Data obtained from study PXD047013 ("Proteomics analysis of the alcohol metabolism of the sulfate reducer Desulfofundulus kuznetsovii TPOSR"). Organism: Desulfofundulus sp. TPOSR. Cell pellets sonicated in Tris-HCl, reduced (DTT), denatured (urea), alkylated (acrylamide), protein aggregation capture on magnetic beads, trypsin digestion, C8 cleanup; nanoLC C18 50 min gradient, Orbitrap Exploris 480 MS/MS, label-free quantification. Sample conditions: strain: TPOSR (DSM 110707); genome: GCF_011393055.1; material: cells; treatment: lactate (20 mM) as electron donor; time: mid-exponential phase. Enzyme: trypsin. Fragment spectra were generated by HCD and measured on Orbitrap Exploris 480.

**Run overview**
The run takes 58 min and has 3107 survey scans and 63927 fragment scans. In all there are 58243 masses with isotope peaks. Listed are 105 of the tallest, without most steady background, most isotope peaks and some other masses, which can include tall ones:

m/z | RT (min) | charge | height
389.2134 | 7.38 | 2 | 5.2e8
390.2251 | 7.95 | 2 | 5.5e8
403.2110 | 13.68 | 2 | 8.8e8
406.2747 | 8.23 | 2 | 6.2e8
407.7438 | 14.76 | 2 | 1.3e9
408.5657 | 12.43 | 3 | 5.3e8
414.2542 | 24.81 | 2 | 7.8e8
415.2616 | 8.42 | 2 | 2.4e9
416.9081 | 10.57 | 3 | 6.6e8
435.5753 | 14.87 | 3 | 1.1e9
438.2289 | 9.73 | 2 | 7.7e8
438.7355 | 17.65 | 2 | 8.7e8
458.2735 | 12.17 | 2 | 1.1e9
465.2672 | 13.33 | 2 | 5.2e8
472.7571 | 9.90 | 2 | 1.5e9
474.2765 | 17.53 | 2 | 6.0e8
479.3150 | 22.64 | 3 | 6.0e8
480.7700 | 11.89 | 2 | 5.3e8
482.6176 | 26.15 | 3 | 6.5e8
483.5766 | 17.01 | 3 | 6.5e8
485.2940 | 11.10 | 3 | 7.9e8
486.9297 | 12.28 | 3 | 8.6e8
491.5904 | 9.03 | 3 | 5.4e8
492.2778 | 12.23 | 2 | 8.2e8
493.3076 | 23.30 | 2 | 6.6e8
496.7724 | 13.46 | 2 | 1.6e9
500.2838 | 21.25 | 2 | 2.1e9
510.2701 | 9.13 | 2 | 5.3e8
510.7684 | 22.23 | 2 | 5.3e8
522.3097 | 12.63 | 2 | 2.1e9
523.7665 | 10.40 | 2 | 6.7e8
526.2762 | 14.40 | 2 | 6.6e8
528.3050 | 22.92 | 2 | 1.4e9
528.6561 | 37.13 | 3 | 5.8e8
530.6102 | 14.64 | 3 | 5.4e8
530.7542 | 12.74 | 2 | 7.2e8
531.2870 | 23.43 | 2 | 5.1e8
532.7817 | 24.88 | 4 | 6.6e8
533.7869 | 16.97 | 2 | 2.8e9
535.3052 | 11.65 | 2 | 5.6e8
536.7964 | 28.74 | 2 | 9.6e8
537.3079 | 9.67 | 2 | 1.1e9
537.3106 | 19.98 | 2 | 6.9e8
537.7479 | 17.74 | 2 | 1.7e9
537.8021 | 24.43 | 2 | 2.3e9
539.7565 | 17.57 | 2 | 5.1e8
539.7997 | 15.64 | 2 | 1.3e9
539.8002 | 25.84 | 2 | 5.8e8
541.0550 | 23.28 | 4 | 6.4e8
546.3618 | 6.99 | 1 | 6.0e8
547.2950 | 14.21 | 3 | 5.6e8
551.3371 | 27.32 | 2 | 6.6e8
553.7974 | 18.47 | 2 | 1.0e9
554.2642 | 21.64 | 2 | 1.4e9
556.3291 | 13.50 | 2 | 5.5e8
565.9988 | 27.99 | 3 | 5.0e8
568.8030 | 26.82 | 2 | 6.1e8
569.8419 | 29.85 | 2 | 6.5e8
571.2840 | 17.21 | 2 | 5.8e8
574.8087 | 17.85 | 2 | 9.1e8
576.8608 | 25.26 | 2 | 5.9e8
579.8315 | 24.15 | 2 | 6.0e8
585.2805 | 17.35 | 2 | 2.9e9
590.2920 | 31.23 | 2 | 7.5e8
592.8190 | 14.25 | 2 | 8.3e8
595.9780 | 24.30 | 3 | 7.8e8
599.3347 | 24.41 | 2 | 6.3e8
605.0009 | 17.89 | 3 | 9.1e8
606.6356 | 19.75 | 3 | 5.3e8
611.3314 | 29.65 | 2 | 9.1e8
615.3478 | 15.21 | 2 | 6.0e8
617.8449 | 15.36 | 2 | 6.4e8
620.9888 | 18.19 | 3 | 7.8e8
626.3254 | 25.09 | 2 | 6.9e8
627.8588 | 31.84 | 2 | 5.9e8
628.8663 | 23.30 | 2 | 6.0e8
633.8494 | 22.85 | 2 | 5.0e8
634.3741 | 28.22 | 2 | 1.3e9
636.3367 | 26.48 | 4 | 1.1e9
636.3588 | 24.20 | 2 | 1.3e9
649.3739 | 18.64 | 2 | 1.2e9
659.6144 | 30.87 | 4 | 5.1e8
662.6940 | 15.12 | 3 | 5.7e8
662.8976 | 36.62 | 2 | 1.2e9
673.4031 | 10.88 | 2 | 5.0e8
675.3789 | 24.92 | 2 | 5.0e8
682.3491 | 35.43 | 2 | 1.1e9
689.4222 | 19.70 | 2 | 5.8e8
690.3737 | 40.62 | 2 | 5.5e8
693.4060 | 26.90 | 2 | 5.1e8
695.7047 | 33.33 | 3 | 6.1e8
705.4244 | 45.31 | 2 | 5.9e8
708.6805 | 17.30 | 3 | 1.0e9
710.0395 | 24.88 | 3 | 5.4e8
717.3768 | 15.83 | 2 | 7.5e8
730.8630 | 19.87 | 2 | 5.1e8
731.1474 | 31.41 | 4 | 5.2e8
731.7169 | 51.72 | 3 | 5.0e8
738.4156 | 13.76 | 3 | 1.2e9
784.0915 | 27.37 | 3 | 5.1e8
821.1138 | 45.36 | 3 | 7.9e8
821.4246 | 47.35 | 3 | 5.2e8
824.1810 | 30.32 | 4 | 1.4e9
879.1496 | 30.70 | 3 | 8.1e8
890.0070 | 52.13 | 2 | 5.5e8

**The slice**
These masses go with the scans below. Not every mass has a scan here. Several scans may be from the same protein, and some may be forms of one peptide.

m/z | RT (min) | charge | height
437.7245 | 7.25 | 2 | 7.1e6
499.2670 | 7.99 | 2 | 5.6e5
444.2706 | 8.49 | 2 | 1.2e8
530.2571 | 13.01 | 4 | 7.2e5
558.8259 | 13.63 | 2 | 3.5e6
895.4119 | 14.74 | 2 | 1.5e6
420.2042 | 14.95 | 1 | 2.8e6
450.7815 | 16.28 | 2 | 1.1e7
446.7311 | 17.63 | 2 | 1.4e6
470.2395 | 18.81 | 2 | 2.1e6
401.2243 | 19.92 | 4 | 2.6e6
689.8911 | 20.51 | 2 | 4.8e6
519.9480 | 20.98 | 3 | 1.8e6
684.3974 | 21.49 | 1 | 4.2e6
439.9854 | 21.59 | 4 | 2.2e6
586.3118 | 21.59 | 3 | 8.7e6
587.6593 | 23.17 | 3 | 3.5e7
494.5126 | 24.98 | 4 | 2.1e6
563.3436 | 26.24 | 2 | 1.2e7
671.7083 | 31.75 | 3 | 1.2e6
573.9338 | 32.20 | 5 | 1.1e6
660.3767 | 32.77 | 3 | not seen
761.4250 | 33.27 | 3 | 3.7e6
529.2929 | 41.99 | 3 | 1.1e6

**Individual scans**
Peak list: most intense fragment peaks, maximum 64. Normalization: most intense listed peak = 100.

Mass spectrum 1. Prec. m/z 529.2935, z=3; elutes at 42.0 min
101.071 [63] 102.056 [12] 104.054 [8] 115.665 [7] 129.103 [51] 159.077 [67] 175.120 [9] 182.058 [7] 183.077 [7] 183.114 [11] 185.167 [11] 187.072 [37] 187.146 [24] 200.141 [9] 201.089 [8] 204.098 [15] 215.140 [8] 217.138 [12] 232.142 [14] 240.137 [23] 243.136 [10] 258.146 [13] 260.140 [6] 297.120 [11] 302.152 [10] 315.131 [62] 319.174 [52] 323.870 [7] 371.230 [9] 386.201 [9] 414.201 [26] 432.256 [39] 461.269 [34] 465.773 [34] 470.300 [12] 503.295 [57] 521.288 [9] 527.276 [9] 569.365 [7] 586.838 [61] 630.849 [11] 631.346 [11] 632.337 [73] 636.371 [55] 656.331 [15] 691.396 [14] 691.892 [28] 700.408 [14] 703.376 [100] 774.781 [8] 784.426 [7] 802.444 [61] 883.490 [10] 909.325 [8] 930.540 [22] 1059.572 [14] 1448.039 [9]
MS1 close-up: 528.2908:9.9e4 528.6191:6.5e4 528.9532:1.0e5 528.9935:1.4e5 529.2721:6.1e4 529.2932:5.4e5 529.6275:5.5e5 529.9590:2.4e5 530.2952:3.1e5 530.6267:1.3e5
Proposed peptide: DAQVLEKVAEALSGR - 99%
Protein: a variant or close relative of CO-methylating acetyl-CoA synthase corrinoid iron-sulfur protein small subunit /acetyl-CoA decarbonylase/synthase delta subunit (SAMN02745219_00977, A0A1M6DMW6, Desulfofundulus thermosubterraneus)
Marked peaks: Imm-Q (101.071), Imm-E (102.056), a2 (159.077), y1 (175.120), int. AE-H2O (183.077), b2 (187.072), int. AE (201.089), int. LE-CO (215.140), y2 (232.142), int. EK-H2O (240.137), int. LE (243.136), int. EK (258.146), b3-H2O (297.120), b3 (315.131), y3 (319.174), int. LEK (371.230), a4 (386.201), b4 (414.201), y4 (432.256), y9++ (465.773), int. VLEK (470.300), y5 (503.295), y10-H2O++ (521.288), y11++ (586.838), y6 (632.337), y12++ (636.371), b6 (656.331), y13-H2O++ (691.396), y13-NH3++ (691.892), y13++ (700.408), y7 (703.376), b7 (784.426), y8 (802.444), b8 (883.490), y9 (930.540), y10 (1059.572)

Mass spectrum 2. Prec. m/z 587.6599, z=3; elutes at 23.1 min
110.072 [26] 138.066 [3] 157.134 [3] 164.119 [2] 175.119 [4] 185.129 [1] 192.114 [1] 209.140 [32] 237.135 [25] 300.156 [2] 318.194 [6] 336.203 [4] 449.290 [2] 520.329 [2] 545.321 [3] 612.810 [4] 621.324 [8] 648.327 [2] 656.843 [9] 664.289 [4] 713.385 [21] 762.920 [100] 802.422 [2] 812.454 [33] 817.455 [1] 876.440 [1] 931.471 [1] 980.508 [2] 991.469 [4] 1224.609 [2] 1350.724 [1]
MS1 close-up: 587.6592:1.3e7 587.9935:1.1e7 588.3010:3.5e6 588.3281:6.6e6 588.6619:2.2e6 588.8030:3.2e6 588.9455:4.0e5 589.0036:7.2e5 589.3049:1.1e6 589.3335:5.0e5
Proposed peptide: HVVLAPGREGAEWLAR - 99%
Protein: FAD-dependent protein C-terminal domain-containing protein (SAMN02745219_00819, A0A1M6D481, Desulfofundulus thermosubterraneus)
Marked peaks: Imm-H (110.072), y1 (175.119), a2 (209.140), b2 (237.135), b3-H2O (318.194), b3 (336.203), b4 (449.290), b5 (520.329), y4 (545.321), y11-NH3++ (612.810), y11++ (621.324), y12-NH3++ (648.327), y12++ (656.843), y13++ (713.385), y14++ (762.920), y7 (802.422), y15++ (812.454), y8 (931.471), y11-NH3 (1224.609)
Apparently also in the isolation window: AIDLVDEASSR, charge 2, m/z 588.30; its peaks: b2 (185.129), b3 (300.156), y6 (664.289), y8 (876.440), y9 (991.469)

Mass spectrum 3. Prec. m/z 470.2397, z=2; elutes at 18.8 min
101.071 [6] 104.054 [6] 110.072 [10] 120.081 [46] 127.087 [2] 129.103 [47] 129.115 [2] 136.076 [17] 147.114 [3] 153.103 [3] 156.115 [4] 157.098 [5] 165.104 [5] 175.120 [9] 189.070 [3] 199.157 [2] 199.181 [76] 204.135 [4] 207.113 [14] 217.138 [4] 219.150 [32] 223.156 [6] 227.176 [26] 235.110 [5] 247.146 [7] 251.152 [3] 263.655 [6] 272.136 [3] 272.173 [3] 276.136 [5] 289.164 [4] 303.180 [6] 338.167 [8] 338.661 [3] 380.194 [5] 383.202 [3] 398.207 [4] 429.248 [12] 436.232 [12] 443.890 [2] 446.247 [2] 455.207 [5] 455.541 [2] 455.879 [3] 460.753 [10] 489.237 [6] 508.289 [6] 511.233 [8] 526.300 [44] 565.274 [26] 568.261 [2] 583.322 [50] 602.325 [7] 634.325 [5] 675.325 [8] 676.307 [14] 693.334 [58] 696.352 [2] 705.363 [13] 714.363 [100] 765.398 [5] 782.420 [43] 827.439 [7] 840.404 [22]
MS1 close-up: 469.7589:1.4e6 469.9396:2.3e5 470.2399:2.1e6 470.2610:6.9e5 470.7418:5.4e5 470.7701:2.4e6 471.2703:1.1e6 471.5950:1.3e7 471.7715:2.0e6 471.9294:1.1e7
Proposed peptide: VFQEFNR - 99%
Protein: Regulatory protein, luxR family (SAMN02745219_00123, A0A1M6AES6, Desulfofundulus thermosubterraneus)
Marked peaks: Imm-Q (101.071), Imm-F (120.081), Imm-R (129.115), y1 (175.120), a2 (219.150), b2 (247.146), y2-NH3 (272.136), y2 (289.164), y5-H2O++ (338.167), y5-NH3++ (338.661), y3 (436.232), y4 (565.274), y5-H2O (675.325), y5-NH3 (676.307), y5 (693.334), y6 (840.404)

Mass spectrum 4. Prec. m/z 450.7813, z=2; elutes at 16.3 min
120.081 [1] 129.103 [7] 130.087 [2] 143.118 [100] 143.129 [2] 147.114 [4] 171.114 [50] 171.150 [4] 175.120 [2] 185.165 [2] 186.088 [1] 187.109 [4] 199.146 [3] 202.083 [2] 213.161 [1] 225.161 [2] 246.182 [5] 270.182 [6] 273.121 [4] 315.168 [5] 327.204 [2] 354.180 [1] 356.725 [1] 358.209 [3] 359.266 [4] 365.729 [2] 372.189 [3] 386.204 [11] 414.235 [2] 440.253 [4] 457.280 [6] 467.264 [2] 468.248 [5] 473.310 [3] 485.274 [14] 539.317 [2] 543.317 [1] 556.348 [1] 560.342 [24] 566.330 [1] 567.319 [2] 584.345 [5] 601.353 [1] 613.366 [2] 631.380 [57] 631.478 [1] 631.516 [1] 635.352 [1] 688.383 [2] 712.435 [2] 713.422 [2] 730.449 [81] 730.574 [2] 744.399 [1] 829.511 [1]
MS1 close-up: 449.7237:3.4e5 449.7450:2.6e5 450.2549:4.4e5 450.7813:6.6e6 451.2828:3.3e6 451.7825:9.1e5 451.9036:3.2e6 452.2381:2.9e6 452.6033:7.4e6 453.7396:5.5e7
Proposed peptide: AVVASNLVK - 99%
Protein: Arginine biosynthesis bifunctional protein ArgJ (argJ, A0A1M6J1Z7, Desulfofundulus thermosubterraneus)
Marked peaks: y1-H2O (129.103), y1-NH3 (130.087), a2 (143.118), y1 (147.114), b2 (171.114), int. VV-CO (171.150), int. LV-CO (185.165), int. VV (199.146), int. SN (202.083), int. LV (213.161), y2 (246.182), b3 (270.182), int. ASN (273.121), int. SNL (315.168), int. NLV (327.204), y7-H2O++ (356.725), y3 (359.266), y7++ (365.729), int. VASN (372.189), int. ASNL (386.204), int. SNLV (414.235), y4 (473.310), y5-NH3 (543.317), y5 (560.342), y6-H2O (613.366), y6 (631.380), y7-H2O (712.435), y7-NH3 (713.422), y7 (730.449), y8 (829.511)

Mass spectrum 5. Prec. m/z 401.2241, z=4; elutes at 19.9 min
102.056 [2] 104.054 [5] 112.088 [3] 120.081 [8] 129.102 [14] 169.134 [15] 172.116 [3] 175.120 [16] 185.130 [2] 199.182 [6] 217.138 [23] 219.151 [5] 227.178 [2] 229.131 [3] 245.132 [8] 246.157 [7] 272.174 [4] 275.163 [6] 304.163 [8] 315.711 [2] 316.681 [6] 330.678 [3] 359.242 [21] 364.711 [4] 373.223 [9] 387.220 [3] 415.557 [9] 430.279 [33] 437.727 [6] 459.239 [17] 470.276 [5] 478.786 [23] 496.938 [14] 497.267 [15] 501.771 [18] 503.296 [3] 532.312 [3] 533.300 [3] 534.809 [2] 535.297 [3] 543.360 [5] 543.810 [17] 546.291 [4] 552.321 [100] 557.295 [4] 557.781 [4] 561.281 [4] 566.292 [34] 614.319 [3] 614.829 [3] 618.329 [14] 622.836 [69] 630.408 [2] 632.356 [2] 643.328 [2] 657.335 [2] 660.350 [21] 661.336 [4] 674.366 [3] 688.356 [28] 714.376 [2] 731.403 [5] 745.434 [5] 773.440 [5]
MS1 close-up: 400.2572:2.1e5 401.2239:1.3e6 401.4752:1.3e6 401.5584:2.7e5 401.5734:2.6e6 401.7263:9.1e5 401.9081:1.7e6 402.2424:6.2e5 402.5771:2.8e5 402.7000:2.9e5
Proposed peptide: ILMLEKGRDLEER - 99%
Protein: FAD-dependent protein C-terminal domain-containing protein (SAMN02745219_00819, A0A1M6D481, Desulfofundulus thermosubterraneus)
Marked peaks: Imm-E (102.056), Imm-M (104.054), Imm-R-NH3 (112.088), y1 (175.120), a2 (199.182), b2 (227.178), y2 (304.163), y10+++ (415.557), y7++ (437.727), y11+++ (459.239), y12+++ (496.938), y12+++ 13C (497.267), y8++ (501.771), y4 (546.291), y9-NH3++ (557.781), y9++ (566.292), y10-NH3++ (614.319), y10++ (622.836), y11++ (688.356)
Apparently also in the isolation window: VFREQLALAR, charge 3, m/z 401.57; its peaks: y2 (246.157), y3 (359.242), y4 (430.279), y5 (543.360), b5 (660.350)

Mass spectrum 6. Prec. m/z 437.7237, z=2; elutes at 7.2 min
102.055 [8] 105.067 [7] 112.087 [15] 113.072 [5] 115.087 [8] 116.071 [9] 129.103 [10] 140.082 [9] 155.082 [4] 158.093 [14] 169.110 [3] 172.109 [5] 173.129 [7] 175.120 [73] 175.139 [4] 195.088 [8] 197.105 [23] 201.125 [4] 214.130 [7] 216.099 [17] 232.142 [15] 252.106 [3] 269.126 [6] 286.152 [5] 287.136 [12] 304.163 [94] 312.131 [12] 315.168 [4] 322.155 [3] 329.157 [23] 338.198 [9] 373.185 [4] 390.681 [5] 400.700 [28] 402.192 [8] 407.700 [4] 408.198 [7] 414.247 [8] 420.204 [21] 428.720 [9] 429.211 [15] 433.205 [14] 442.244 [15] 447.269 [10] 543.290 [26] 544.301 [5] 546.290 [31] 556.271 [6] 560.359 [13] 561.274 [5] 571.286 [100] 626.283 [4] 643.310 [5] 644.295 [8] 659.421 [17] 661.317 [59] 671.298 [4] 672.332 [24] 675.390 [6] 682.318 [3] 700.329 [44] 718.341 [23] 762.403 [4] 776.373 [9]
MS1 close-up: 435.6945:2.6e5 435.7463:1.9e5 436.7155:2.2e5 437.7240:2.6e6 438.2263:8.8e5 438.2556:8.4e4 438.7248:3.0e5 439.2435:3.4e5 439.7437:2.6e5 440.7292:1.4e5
Relative to scan 5, this peptide measures about 727.43 Da lighter. Shared peaks include scan 5's y1, y2 and y4.
Proposed peptide: GRDLEER - 99%
Protein: FAD-dependent protein C-terminal domain-containing protein (SAMN02745219_00819, A0A1M6D481, Desulfofundulus thermosubterraneus)
Marked peaks: Imm-E (102.055), Imm-R-NH3 (112.087), y1-NH3 (158.093), y1 (175.120), b2-NH3 (197.105), b2 (214.130), y2-H2O (286.152), y2-NH3 (287.136), y2 (304.163), b3-NH3 (312.131), y5-H2O++ (322.155), b3 (329.157), y6-NH3++ (400.700), a4 (414.247), parent-H2O++ (428.720), parent-NH3++ (429.211), y3 (433.205), b4 (442.244), a5 (543.290), y4 (546.290), b5 (571.286), y5-H2O (643.310), y5-NH3 (644.295), y5 (661.317), a6 (672.332), b6-H2O (682.318), b6 (700.329)

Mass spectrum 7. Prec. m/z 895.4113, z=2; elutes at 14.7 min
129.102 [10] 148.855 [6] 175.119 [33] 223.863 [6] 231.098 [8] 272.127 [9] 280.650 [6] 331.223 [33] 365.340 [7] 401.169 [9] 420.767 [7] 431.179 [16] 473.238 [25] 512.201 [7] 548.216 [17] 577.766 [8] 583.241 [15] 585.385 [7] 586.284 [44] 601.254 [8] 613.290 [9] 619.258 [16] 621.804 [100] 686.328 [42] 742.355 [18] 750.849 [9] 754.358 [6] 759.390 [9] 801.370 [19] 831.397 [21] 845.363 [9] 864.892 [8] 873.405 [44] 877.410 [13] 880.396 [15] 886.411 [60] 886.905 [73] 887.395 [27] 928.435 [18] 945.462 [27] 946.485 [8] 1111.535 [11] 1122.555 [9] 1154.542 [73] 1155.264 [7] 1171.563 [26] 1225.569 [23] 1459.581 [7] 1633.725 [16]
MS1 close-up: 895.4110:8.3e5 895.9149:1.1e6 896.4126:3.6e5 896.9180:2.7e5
Proposed peptide: STTEEAPEWGNQERR - 99%
Protein: CO-methylating acetyl-CoA synthase corrinoid iron-sulfur protein small subunit /acetyl-CoA decarbonylase/synthase delta subunit (SAMN02745219_00977, A0A1M6DMW6, Desulfofundulus thermosubterraneus)
Marked peaks: y1 (175.119), int. TE (231.098), b3-H2O (272.127), y2 (331.223), b4-H2O (401.169), int. TEEA (431.179), y7++ (473.238), b5 (548.216), y9-NH3++ (577.766), y9++ (586.284), b6-H2O (601.254), y10-NH3++ (613.290), b6 (619.258), y10++ (621.804), y11++ (686.328), y6-NH3 (742.355), y12++ (750.849), y6 (759.390), y13++ (801.370), b8 (845.363), parent-H2O++ (886.411), parent-NH3++ (886.905), y7-NH3 (928.435), y7 (945.462), y9-NH3 (1154.542), y9 (1171.563), y10-NH3 (1225.569), b13 (1459.581)

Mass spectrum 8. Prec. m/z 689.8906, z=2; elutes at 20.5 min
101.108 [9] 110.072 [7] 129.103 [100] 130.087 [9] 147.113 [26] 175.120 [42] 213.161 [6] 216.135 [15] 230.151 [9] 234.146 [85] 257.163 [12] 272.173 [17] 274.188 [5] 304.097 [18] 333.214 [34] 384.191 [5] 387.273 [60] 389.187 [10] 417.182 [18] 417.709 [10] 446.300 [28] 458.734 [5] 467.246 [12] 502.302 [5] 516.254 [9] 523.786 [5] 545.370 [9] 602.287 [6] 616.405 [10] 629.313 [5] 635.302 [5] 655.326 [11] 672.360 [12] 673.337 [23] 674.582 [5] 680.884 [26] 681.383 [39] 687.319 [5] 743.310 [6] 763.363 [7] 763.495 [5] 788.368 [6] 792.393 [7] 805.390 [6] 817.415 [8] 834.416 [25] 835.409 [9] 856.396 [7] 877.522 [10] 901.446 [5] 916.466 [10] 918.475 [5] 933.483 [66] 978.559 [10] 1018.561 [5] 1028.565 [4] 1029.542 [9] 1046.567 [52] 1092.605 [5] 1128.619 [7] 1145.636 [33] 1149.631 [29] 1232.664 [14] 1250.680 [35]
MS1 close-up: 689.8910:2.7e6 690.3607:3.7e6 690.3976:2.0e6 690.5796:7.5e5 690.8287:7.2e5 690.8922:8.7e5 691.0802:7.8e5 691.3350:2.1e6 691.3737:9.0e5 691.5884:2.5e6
Proposed peptide: KTGNTNFAVLVSK - 99%
Protein: FAD-dependent protein C-terminal domain-containing protein (SAMN02745219_00819, A0A1M6D481, Desulfofundulus thermosubterraneus)
Marked peaks: a1 (101.108), y1-H2O (129.103), y1-NH3 (130.087), y1 (147.113), int. VL (213.161), y2-H2O (216.135), b2 (230.151), y2 (234.146), y3 (333.214), b4-NH3 (384.191), b8++ (417.709), y4 (446.300), b9-NH3++ (458.734), b9++ (467.246), b10++ (523.786), y5 (545.370), y6 (616.405), parent-H2O++ (680.884), parent-NH3++ (681.383), b8 (834.416), y8 (877.522), b9-NH3 (916.466), b9 (933.483), y9 (978.559), b10-H2O (1028.565), b10-NH3 (1029.542), b10 (1046.567), y10 (1092.605), b11-NH3 (1128.619), b11 (1145.636), y11 (1149.631), b12 (1232.664), y12 (1250.680)

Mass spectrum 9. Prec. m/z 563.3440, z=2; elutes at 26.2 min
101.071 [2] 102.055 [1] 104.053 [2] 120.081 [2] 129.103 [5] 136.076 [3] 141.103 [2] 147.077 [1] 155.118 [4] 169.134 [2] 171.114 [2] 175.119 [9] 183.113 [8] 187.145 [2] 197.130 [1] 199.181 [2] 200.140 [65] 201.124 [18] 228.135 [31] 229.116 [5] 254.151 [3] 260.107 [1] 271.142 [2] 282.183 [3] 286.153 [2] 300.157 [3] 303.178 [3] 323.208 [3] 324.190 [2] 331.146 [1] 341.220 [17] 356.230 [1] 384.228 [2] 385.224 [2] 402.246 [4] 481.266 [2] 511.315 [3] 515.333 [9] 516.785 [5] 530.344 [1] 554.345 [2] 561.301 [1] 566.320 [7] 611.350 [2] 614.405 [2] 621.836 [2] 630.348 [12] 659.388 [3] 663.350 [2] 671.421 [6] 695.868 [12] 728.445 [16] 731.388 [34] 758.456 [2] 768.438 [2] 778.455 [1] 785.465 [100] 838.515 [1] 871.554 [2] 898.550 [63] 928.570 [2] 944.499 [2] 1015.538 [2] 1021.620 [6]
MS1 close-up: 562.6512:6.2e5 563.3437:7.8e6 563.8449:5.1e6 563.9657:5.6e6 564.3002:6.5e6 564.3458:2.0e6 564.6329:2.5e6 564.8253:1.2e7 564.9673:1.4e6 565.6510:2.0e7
Proposed peptide: NLLGGGVIVQR - 99%
Protein: FAD-dependent protein C-terminal domain-containing protein (SAMN02745219_00819, A0A1M6D481, Desulfofundulus thermosubterraneus)
Marked peaks: Imm-Q (101.071), int. LG (171.114), y1 (175.119), a2 (200.140), b2 (228.135), int. GGGV (271.142), y2-NH3 (286.153), y2 (303.178), b3-H2O (323.208), b3-NH3 (324.190), b3 (341.220), y3-NH3 (385.224), y3 (402.246), y4 (515.333), b7 (611.350), y5 (614.405), y6 (671.421), y7 (728.445), y8-NH3 (768.438), y8 (785.465), y9 (898.550)

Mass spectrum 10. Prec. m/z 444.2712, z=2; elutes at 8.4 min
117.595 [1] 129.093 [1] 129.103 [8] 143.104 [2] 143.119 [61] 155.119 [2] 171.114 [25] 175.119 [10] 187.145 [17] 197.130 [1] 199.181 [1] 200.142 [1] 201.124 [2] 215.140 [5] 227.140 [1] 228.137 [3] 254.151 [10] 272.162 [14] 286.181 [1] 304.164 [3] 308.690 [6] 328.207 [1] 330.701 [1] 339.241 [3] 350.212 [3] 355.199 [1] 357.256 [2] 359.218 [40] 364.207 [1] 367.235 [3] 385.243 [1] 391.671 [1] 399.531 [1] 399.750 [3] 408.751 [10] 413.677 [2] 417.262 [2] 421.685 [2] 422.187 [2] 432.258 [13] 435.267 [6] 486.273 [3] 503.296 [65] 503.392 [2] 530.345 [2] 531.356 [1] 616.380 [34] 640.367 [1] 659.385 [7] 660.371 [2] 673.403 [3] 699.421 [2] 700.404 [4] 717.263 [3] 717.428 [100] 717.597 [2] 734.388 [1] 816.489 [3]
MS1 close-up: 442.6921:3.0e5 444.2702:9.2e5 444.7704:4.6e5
Proposed peptide: AVTIAKER - 99%
Protein: CO-methylating acetyl-CoA synthase corrinoid iron-sulfur protein small subunit /acetyl-CoA decarbonylase/synthase delta subunit (SAMN02745219_00977, A0A1M6DMW6, Desulfofundulus thermosubterraneus)
Marked peaks: a2 (143.119), b2 (171.114), y1 (175.119), int. TI-CO (187.145), int. TI-H2O (197.130), int. VT (201.124), int. TI (215.140), b3-H2O (254.151), b3 (272.162), y2 (304.164), y5++ (308.690), y6-H2O++ (350.212), y6++ (359.218), b4-H2O (367.235), b4 (385.243), y7-H2O++ (399.750), y7++ (408.751), y3 (432.258), parent-H2O++ (435.267), y4-NH3 (486.273), y4 (503.296), y5 (616.380), y6-H2O (699.421), y6-NH3 (700.404), y6 (717.428), y7 (816.489)
Apparently also in the isolation window: AGVEINRK, charge 2, m/z 443.76; its peaks: b3 (228.137), y3 (417.262), y4 (530.345), y5 (659.385)

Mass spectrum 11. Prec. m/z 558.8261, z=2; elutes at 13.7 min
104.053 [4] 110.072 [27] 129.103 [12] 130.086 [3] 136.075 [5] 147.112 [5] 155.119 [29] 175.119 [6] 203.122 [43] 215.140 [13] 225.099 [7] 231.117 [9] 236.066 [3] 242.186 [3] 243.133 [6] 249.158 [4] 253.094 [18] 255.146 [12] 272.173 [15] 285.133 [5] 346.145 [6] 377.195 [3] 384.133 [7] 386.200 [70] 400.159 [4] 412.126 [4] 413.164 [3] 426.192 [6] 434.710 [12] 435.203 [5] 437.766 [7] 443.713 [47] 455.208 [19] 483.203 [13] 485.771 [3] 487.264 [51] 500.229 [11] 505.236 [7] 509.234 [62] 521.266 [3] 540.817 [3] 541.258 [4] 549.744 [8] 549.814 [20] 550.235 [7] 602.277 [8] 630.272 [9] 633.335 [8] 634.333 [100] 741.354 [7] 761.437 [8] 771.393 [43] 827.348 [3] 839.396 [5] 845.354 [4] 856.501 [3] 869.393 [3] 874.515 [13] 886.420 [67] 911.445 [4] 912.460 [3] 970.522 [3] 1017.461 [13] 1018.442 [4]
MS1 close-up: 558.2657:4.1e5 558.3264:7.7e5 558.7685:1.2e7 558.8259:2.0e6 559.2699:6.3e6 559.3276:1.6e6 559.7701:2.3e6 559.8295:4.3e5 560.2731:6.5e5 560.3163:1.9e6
Proposed peptide: EILKKWGDK - 90%
Protein: FAD-dependent protein C-terminal domain-containing protein (SAMN02745219_00819, A0A1M6D481, Desulfofundulus thermosubterraneus)
Marked peaks: y1-H2O (129.103), y1-NH3 (130.086), y1 (147.112), a2 (215.140), b2 (243.133), y7++ (437.766), b8++ (485.771), y4 (505.236), parent-H2O++ (549.814), y5 (633.335), y6 (761.437), y7-H2O (856.501), y7 (874.515), b8 (970.522)
Apparently also in the isolation window: VMDHFTNPR, charge 2, m/z 558.77; its peaks: y1 (175.119), b2 (231.117), y2 (272.173), b3 (346.145), b4 (483.203), y4 (487.264), b5 (630.272), y5 (634.333), y6 (771.393), y7 (886.420), y8 (1017.461)

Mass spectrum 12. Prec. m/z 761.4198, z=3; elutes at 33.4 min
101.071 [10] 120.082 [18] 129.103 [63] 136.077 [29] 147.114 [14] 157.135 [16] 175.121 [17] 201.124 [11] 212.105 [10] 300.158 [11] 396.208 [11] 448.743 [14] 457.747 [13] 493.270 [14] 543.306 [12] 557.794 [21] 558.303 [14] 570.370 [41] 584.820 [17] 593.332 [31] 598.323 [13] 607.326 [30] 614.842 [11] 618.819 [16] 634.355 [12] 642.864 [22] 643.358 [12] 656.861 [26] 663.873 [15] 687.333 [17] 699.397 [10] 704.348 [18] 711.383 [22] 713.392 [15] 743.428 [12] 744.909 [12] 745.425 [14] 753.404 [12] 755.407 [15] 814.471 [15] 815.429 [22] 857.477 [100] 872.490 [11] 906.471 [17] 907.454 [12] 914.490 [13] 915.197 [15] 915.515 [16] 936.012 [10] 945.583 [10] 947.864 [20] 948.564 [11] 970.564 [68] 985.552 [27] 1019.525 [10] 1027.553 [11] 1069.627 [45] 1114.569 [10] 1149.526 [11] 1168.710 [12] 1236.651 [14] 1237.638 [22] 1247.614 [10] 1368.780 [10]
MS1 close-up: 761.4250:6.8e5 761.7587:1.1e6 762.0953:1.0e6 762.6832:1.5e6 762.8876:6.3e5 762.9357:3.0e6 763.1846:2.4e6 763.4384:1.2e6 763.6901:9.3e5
Proposed peptide: ERWTNKVAEVVLGTEPNIVK - 90%
Protein: CO-methylating acetyl-CoA synthase corrinoid iron-sulfur protein small subunit /acetyl-CoA decarbonylase/synthase delta subunit (SAMN02745219_00977, A0A1M6DMW6, Desulfofundulus thermosubterraneus)
Marked peaks: y1-H2O (129.103), y1 (147.114), int. PN (212.105), int. VAE (300.158), b7-H2O++ (448.743), b7++ (457.747), b8++ (493.270), b9++ (557.794), y5 (570.370), b10-H2O++ (598.323), b10++ (607.326), b11++ (656.861), b5 (687.333), y6 (699.397), b12++ (713.392), parent-H2O+++ (755.407), b6 (815.429), y8 (857.477), b7 (914.490), y9 (970.564), y10 (1069.627), b9 (1114.569), y11 (1168.710), y13 (1368.780)

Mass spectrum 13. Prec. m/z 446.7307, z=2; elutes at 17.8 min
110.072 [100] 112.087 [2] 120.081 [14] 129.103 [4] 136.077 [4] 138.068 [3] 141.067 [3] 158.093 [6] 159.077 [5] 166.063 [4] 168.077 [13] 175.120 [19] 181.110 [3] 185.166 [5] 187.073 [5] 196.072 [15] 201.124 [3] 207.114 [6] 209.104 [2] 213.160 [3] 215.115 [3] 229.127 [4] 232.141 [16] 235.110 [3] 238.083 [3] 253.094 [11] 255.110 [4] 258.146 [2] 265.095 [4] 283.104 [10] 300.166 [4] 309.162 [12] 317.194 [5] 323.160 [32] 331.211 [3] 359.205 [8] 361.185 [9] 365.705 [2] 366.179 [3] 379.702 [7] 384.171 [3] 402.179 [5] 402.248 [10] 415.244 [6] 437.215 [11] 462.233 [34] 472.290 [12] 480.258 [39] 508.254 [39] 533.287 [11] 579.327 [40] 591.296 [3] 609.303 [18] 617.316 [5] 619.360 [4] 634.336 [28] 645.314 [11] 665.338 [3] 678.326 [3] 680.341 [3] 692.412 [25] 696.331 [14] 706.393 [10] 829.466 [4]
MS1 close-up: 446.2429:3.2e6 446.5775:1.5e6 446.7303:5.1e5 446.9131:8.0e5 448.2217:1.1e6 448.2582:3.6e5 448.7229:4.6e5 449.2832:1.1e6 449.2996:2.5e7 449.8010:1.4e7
Proposed peptide: GESFISPR - 80%; else anything else - 20%
Protein: Regulatory protein, luxR family (SAMN02745219_00123, A0A1M6AES6, Desulfofundulus thermosubterraneus), if the peptide is right
Marked peaks: Imm-R-NH3 (112.087), Imm-F (120.081), y1-NH3 (158.093), a2 (159.077), y1 (175.120), b2 (187.073), y3 (359.205), y4 (472.290), y5 (619.360), y6 (706.393)

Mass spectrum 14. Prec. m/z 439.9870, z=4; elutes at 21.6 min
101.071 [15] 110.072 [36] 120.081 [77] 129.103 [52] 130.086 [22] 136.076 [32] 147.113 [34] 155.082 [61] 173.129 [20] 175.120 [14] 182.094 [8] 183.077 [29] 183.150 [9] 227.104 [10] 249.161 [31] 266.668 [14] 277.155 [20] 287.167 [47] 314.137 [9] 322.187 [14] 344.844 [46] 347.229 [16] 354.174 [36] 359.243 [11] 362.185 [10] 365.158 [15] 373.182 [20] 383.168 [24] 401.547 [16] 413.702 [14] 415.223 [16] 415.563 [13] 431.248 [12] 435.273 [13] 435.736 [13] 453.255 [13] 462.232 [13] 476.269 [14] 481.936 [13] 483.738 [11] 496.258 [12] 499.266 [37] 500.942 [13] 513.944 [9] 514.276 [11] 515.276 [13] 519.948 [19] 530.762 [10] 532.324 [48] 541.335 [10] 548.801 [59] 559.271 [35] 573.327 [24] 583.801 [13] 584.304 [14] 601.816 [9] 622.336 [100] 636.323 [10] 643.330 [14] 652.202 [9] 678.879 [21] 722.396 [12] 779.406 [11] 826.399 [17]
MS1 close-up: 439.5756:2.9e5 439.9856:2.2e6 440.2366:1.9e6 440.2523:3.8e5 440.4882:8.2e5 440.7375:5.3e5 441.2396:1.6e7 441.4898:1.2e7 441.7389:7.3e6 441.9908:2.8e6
Proposed peptide: QAGGSLFVMRHPESLK - 99%
Protein: CO-methylating acetyl-CoA synthase corrinoid iron-sulfur protein small subunit /acetyl-CoA decarbonylase/synthase delta subunit (SAMN02745219_00977, A0A1M6DMW6, Desulfofundulus thermosubterraneus)
Marked peaks: a1 (101.071), Imm-H (110.072), Imm-F (120.081), y1-H2O (129.103), y1-NH3 (130.086), y1 (147.113), b2-H2O (182.094), b2-NH3 (183.077), int. PE (227.104), y5++ (287.167), int. PES (314.137), y3 (347.229), b5-H2O (383.168), y10+++ (415.223), parent-NH3++++ (435.736), y4 (476.269), y12+++ (481.936), b6-H2O (496.258), y8++ (499.266), y13+++ (500.942), b10-H2O++ (515.276), y14+++ (519.948), y9++ (548.801), y5 (573.327), b11-H2O++ (583.801), b11-H2O++ 13C (584.304), y10++ (622.336), b7-H2O (643.330), y11++ (678.879), y12++ (722.396), y14++ (779.406)

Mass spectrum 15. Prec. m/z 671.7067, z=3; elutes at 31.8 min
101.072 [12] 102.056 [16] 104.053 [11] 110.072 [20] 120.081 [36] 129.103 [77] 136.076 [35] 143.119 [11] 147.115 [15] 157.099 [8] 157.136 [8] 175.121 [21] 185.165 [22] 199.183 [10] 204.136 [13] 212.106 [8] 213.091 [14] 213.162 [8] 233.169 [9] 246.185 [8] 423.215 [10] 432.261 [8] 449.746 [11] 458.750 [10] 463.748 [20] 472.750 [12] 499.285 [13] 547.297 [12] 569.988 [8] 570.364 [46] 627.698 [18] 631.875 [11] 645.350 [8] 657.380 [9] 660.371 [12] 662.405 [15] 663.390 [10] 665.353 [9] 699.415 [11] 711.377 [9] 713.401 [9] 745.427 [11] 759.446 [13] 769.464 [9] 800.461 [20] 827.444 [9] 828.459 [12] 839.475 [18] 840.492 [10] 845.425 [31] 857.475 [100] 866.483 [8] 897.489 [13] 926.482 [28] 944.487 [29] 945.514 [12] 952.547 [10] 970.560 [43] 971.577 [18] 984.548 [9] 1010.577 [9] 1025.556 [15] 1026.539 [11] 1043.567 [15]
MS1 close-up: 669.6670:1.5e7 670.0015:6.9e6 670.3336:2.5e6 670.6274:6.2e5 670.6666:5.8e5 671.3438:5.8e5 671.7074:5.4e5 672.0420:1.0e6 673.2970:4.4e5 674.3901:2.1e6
Compared with scan 12, this peptide measures about 269.14 Da lighter. Shared peaks include that scan's y1, y5, y8 and y9. Shifted by that mass, divided by the ion's charge: scan 12's b7 to 645.350 (b5 here), b9 to 845.425 (b7 here), b9++ to 423.215 (b7++ here), b10++ to 472.750 (b8++ here).
Proposed peptide: W(ox)TNKVAEVVLGTEPNIVK - 70%; else anything else - 30%
Protein: CO-methylating acetyl-CoA synthase corrinoid iron-sulfur protein small subunit /acetyl-CoA decarbonylase/synthase delta subunit (SAMN02745219_00977, A0A1M6DMW6, Desulfofundulus thermosubterraneus), if the peptide is right
Marked peaks: Imm-E (102.056), y1-H2O (129.103), y1 (147.115), int. VL-CO (185.165), int. PN (212.106), int. VL (213.162), y2 (246.185), b7++ (423.215), b8-H2O++ (463.748), b8++ (472.750), y5 (570.364), b5 (645.350), y6 (699.415), y7 (800.461), y8-H2O (839.475), b7 (845.425), y8 (857.475), b8-H2O (926.482), b8 (944.487), y9-H2O (952.547), y9 (970.560), b9-H2O (1025.556), b9-NH3 (1026.539), b9 (1043.567)

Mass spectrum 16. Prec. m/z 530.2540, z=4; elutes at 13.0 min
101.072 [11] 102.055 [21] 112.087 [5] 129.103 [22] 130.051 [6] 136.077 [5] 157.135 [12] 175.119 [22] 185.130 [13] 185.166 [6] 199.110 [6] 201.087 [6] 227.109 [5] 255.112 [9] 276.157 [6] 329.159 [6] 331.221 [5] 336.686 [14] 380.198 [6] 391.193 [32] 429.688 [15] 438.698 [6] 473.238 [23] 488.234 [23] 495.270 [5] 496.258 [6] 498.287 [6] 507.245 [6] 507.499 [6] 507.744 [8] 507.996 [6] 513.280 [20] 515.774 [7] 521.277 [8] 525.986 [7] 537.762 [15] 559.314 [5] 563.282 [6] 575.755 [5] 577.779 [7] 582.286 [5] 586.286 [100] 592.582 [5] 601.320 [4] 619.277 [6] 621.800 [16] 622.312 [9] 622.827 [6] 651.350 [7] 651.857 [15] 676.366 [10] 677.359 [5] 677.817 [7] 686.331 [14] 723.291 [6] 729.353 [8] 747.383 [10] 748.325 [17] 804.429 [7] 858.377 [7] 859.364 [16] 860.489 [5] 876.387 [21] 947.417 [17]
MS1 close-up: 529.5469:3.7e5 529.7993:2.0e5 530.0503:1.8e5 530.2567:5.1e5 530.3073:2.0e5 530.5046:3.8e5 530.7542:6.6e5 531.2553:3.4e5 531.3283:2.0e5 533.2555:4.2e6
Compared with scan 7, the neutral mass is about 328.18 Da heavier. The peaks in common include scan 7's y1, y2, y7++, y9++, y10++ and y11++.
Proposed peptide: EAKSTTEEAPEWGNQERR - 99%
Protein: CO-methylating acetyl-CoA synthase corrinoid iron-sulfur protein small subunit /acetyl-CoA decarbonylase/synthase delta subunit (SAMN02745219_00977, A0A1M6DMW6, Desulfofundulus thermosubterraneus)
Marked peaks: Imm-Q (101.072), a1 (102.055), Imm-R-NH3 (112.087), y1 (175.119), b2 (201.087), y2 (331.221), y6++ (380.198), y9+++ (391.193), b8++ (438.698), y7++ (473.238), y8++ (537.762), y9++ (586.286), y10++ (621.800), y11-NH3++ (677.817), y11++ (686.331), b8-NH3 (859.364)

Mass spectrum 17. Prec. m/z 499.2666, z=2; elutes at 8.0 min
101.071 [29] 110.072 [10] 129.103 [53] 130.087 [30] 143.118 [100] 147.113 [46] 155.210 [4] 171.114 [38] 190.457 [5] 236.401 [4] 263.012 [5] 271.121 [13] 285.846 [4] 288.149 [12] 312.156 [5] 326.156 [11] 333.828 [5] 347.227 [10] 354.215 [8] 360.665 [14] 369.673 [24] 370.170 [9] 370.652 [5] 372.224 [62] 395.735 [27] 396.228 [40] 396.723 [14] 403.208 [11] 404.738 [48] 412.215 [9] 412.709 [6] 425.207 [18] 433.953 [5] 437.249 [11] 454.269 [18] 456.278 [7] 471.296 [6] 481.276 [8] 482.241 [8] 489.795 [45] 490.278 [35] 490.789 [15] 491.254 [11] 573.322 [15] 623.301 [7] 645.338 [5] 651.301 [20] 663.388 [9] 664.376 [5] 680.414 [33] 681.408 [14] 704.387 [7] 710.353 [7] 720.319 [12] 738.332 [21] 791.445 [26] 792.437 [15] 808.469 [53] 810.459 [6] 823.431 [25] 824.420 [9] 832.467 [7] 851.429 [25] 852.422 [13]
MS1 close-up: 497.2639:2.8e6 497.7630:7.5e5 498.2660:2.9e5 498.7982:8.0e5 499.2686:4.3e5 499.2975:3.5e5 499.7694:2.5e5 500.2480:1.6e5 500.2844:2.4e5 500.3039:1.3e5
Against scan 14, this peptide measures about 759.40 Da lighter. The peaks in common include scan 14's y1, y3 and y5.
Proposed peptide: MRHPESLK - 95%
Protein: CO-methylating acetyl-CoA synthase corrinoid iron-sulfur protein small subunit /acetyl-CoA decarbonylase/synthase delta subunit (SAMN02745219_00977, A0A1M6DMW6, Desulfofundulus thermosubterraneus)
Marked peaks: Imm-H (110.072), y1-H2O (129.103), y1-NH3 (130.087), y1 (147.113), b2-NH3 (271.121), b2 (288.149), b5++ (326.156), y3 (347.227), b6-H2O++ (360.665), b6++ (369.673), b3 (425.207), y5 (573.322), b5 (651.301), b6-H2O (720.319), b6 (738.332), b7 (851.429)

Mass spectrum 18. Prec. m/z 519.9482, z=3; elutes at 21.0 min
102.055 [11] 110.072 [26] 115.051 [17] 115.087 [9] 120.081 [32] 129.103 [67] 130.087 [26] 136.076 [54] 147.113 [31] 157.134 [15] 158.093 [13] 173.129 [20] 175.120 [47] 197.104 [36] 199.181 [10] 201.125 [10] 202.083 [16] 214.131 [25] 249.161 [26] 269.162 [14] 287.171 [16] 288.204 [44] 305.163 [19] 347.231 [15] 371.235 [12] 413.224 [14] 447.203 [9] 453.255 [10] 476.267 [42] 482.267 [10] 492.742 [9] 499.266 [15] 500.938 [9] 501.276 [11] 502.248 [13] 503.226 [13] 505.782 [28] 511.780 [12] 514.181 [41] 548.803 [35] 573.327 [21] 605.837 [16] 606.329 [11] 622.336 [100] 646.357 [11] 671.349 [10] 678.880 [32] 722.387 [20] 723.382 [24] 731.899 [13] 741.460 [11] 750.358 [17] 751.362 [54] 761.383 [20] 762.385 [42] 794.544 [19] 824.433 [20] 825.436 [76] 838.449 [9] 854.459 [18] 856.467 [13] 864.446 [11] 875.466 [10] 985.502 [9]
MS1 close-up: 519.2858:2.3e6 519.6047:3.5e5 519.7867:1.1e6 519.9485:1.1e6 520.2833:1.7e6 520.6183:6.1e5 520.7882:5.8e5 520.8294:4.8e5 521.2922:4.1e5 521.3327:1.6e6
Against scan 14, the neutral mass is about 199.10 Da lighter. Recurring here: scan 14's y5, y5++, y8++, y9++, y10++, y11++, y12++ and y13+++.
Proposed peptide: GGSLFVMRHPESLK - 99%
Protein: CO-methylating acetyl-CoA synthase corrinoid iron-sulfur protein small subunit /acetyl-CoA decarbonylase/synthase delta subunit (SAMN02745219_00977, A0A1M6DMW6, Desulfofundulus thermosubterraneus)
Marked peaks: Imm-E (102.055), Imm-H (110.072), b2 (115.051), Imm-F (120.081), y1-H2O (129.103), y1-NH3 (130.087), y1 (147.113), b3 (202.083), y5++ (287.171), y3 (347.231), y4 (476.267), y8++ (499.266), y13+++ (500.938), y13+++ 13C (501.276), y9++ (548.803), y5 (573.327), y10++ (622.336), y11++ (678.880), y12++ (722.387), b9 (985.502)

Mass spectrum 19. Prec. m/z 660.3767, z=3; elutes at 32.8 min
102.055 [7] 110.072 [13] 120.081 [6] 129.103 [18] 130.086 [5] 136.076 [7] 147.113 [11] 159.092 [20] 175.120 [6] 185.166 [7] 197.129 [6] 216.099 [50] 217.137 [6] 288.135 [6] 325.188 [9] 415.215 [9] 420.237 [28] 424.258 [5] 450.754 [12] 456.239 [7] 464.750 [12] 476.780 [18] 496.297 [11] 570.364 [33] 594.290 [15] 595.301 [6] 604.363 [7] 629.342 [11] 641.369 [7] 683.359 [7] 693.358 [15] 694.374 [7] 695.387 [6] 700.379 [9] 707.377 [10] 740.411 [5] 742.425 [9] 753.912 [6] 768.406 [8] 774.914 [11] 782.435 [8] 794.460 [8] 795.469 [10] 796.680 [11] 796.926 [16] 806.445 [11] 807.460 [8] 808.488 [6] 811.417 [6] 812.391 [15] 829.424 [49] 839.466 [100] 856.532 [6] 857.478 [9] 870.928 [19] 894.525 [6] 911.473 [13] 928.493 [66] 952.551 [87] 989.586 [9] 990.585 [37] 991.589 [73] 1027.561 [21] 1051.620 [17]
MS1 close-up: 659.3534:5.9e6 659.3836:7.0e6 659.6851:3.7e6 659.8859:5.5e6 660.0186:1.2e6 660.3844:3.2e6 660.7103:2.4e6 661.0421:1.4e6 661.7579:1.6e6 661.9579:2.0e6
Proposed peptide: WTNKVAEVVLGT(-h2o)EPNIVK - 60%; else WTNKVAEVVLGTE(-h2o)PNIVK - 30%
Protein: CO-methylating acetyl-CoA synthase corrinoid iron-sulfur protein small subunit /acetyl-CoA decarbonylase/synthase delta subunit (SAMN02745219_00977, A0A1M6DMW6, Desulfofundulus thermosubterraneus)
Marked peaks (first sequence): Imm-E (102.055), y1-H2O (129.103), y1-NH3 (130.086), y1 (147.113), Imm-W (159.092), int. TN (216.099), b2 (288.135), int. PNI (325.188), b7++ (415.215), y8++ (420.237), int. PNIV (424.258), b8-NH3++ (456.239), b8++ (464.750), y9++ (476.780), y5 (570.364), b5 (629.342), b6-NH3 (683.359), b6 (700.379), b14++ (753.912), b7-H2O (811.417), b7-NH3 (812.391), b7 (829.424), y8 (839.466), b8-NH3 (911.473), b8 (928.493), y9 (952.551), b9 (1027.561), y10 (1051.620)

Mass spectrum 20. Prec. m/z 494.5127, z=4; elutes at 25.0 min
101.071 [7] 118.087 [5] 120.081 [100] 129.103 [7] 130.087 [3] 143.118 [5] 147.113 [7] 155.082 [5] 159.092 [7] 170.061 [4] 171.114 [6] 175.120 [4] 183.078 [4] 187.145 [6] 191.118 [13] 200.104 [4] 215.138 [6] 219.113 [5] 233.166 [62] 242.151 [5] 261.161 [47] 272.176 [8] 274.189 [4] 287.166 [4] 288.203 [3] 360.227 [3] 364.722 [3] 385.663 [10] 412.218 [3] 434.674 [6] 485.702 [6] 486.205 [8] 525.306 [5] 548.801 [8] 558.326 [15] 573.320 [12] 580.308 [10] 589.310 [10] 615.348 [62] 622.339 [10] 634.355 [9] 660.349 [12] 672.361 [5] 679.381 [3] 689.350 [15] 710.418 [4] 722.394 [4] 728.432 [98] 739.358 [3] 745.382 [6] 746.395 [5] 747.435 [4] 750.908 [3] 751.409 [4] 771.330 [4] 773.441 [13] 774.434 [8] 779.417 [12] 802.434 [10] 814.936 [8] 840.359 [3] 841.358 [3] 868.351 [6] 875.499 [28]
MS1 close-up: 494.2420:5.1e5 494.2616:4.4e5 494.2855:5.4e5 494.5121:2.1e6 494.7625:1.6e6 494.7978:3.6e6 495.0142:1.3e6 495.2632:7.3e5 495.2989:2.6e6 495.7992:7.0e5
Relative to scan 14, this peptide measures about 218.10 Da heavier. The peaks in common include scan 14's y1, y5, y5++, y9++, y10++, y12++ and y14++.
Proposed peptide: FAQAGGSLFVMRHPESLK - 99%
Protein: CO-methylating acetyl-CoA synthase corrinoid iron-sulfur protein small subunit /acetyl-CoA decarbonylase/synthase delta subunit (SAMN02745219_00977, A0A1M6DMW6, Desulfofundulus thermosubterraneus)
Marked peaks: Imm-Q (101.071), Imm-F (120.081), y1-H2O (129.103), y1-NH3 (130.087), y1 (147.113), a2 (191.118), b2 (219.113), y5++ (287.166), int. LFV (360.227), y9++ (548.801), y5 (573.320), y10++ (622.339), y12++ (722.394), y13++ (750.908), y13++ 13C (751.409), y14++ (779.417), y15++ (814.936)

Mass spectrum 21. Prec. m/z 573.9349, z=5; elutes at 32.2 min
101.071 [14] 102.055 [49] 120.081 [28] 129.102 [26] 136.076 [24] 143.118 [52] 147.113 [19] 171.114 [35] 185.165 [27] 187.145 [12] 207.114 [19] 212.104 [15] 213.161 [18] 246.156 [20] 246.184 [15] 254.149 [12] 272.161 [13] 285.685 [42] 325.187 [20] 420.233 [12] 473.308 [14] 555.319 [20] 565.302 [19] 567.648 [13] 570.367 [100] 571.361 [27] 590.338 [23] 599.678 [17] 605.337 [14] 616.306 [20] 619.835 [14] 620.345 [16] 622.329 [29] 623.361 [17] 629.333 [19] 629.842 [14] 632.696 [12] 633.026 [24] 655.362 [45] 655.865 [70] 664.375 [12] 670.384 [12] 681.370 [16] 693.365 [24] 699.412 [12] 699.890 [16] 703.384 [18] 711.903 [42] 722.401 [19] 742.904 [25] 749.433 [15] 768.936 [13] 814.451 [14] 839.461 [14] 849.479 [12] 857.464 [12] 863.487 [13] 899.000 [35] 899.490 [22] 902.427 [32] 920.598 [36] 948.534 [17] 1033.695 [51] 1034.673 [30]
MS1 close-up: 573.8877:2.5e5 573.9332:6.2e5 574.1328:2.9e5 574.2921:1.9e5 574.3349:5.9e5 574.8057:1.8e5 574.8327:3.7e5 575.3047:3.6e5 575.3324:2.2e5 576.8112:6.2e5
Against scan 12, the neutral mass is about 583.40 Da heavier. The peaks in common include that scan's y1, y5, y6 and y8. Moved by the same mass, divided by the ion's charge: that scan's b7++ to 749.433 (b13++ here), b9++ to 849.479 (b15++ here).
Proposed peptide: AVTIAKERWTNKVAEVVLGTEPNIVK - 99%
Protein: CO-methylating acetyl-CoA synthase corrinoid iron-sulfur protein small subunit /acetyl-CoA decarbonylase/synthase delta subunit (SAMN02745219_00977, A0A1M6DMW6, Desulfofundulus thermosubterraneus)
Marked peaks: Imm-E (102.055), y1-H2O (129.102), a2 (143.118), y1 (147.113), b2 (171.114), y2 (246.184), b3-H2O (254.149), b3 (272.161), y5++ (285.685), int. PNI (325.187), y8-H2O++ (420.233), y4 (473.308), y5 (570.367), b16+++ (599.678), b17+++ (632.696), b17+++ 13C (633.026), b18+++ (670.384), y6 (699.412), b12++ (699.890), b13++ (749.433), y8-H2O (839.461), b15++ (849.479), y8 (857.464), b16++ (899.000), b17++ (948.534)

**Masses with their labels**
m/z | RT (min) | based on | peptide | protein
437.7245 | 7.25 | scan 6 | GRDLEER | FAD-dependent protein C-terminal domain-containing protein (A0A1M6D481)
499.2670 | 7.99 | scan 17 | MRHPESLK | CO-methylating acetyl-CoA synthase corrinoid iron-sulfur protein small subunit /acetyl-CoA decarbonylase/synthase delta subunit (A0A1M6DMW6)
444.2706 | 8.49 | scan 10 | AVTIAKER | CO-methylating acetyl-CoA synthase corrinoid iron-sulfur protein small subunit /acetyl-CoA decarbonylase/synthase delta subunit (A0A1M6DMW6)
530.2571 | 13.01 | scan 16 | EAKSTTEEAPEWGNQERR | CO-methylating acetyl-CoA synthase corrinoid iron-sulfur protein small subunit /acetyl-CoA decarbonylase/synthase delta subunit (A0A1M6DMW6)
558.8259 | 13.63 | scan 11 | EILKKWGDK | FAD-dependent protein C-terminal domain-containing protein (A0A1M6D481)
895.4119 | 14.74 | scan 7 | STTEEAPEWGNQERR | CO-methylating acetyl-CoA synthase corrinoid iron-sulfur protein small subunit /acetyl-CoA decarbonylase/synthase delta subunit (A0A1M6DMW6)
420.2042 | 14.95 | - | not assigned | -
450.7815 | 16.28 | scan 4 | AVVASNLVK | argJ
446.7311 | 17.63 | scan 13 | GESFISPR (uncertain) | Regulatory protein, luxR family (A0A1M6AES6), if the peptide is right
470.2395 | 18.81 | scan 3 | VFQEFNR | Regulatory protein, luxR family (A0A1M6AES6)
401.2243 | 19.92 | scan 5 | ILMLEKGRDLEER | FAD-dependent protein C-terminal domain-containing protein (A0A1M6D481)
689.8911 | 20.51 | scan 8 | KTGNTNFAVLVSK | FAD-dependent protein C-terminal domain-containing protein (A0A1M6D481)
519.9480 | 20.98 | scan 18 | GGSLFVMRHPESLK | CO-methylating acetyl-CoA synthase corrinoid iron-sulfur protein small subunit /acetyl-CoA decarbonylase/synthase delta subunit (A0A1M6DMW6)
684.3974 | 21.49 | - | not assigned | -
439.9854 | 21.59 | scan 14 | QAGGSLFVMRHPESLK | CO-methylating acetyl-CoA synthase corrinoid iron-sulfur protein small subunit /acetyl-CoA decarbonylase/synthase delta subunit (A0A1M6DMW6)
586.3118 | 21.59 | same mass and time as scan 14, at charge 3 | QAGGSLFVMRHPESLK | CO-methylating acetyl-CoA synthase corrinoid iron-sulfur protein small subunit /acetyl-CoA decarbonylase/synthase delta subunit (A0A1M6DMW6)
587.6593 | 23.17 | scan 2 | HVVLAPGREGAEWLAR | FAD-dependent protein C-terminal domain-containing protein (A0A1M6D481)
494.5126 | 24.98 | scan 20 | FAQAGGSLFVMRHPESLK | CO-methylating acetyl-CoA synthase corrinoid iron-sulfur protein small subunit /acetyl-CoA decarbonylase/synthase delta subunit (A0A1M6DMW6)
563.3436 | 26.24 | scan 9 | NLLGGGVIVQR | FAD-dependent protein C-terminal domain-containing protein (A0A1M6D481)
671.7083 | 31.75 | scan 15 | W(ox)TNKVAEVVLGTEPNIVK (uncertain) | CO-methylating acetyl-CoA synthase corrinoid iron-sulfur protein small subunit /acetyl-CoA decarbonylase/synthase delta subunit (A0A1M6DMW6), if the peptide is right
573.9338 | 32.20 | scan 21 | AVTIAKERWTNKVAEVVLGTEPNIVK | CO-methylating acetyl-CoA synthase corrinoid iron-sulfur protein small subunit /acetyl-CoA decarbonylase/synthase delta subunit (A0A1M6DMW6)
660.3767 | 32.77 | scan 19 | WTNKVAEVVLGT(-h2o)EPNIVK (site uncertain) | CO-methylating acetyl-CoA synthase corrinoid iron-sulfur protein small subunit /acetyl-CoA decarbonylase/synthase delta subunit (A0A1M6DMW6)
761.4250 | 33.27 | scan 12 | ERWTNKVAEVVLGTEPNIVK | CO-methylating acetyl-CoA synthase corrinoid iron-sulfur protein small subunit /acetyl-CoA decarbonylase/synthase delta subunit (A0A1M6DMW6)
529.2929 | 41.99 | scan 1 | DAQVLEKVAEALSGR | a variant or close relative of CO-methylating acetyl-CoA synthase corrinoid iron-sulfur protein small subunit /acetyl-CoA decarbonylase/synthase delta subunit (A0A1M6DMW6)

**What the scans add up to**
- Scans 1, 7, 10, 12, 14, 16, 17, 18, 19, 20 and 21: 11 peptides of CO-methylating acetyl-CoA synthase corrinoid iron-sulfur protein small subunit /acetyl-CoA decarbonylase/synthase delta subunit (SAMN02745219_00977, A0A1M6DMW6, Desulfofundulus thermosubterraneus) or of its close relatives. Scan 15 may belong here too.
- Scans 2, 5, 6, 8, 9 and 11: 6 peptides of FAD-dependent protein C-terminal domain-containing protein (SAMN02745219_00819, A0A1M6D481, Desulfofundulus thermosubterraneus). These scans cover residues 32-44, 202-217, 298-310, 331-341 and 457-465 of its 465 residues.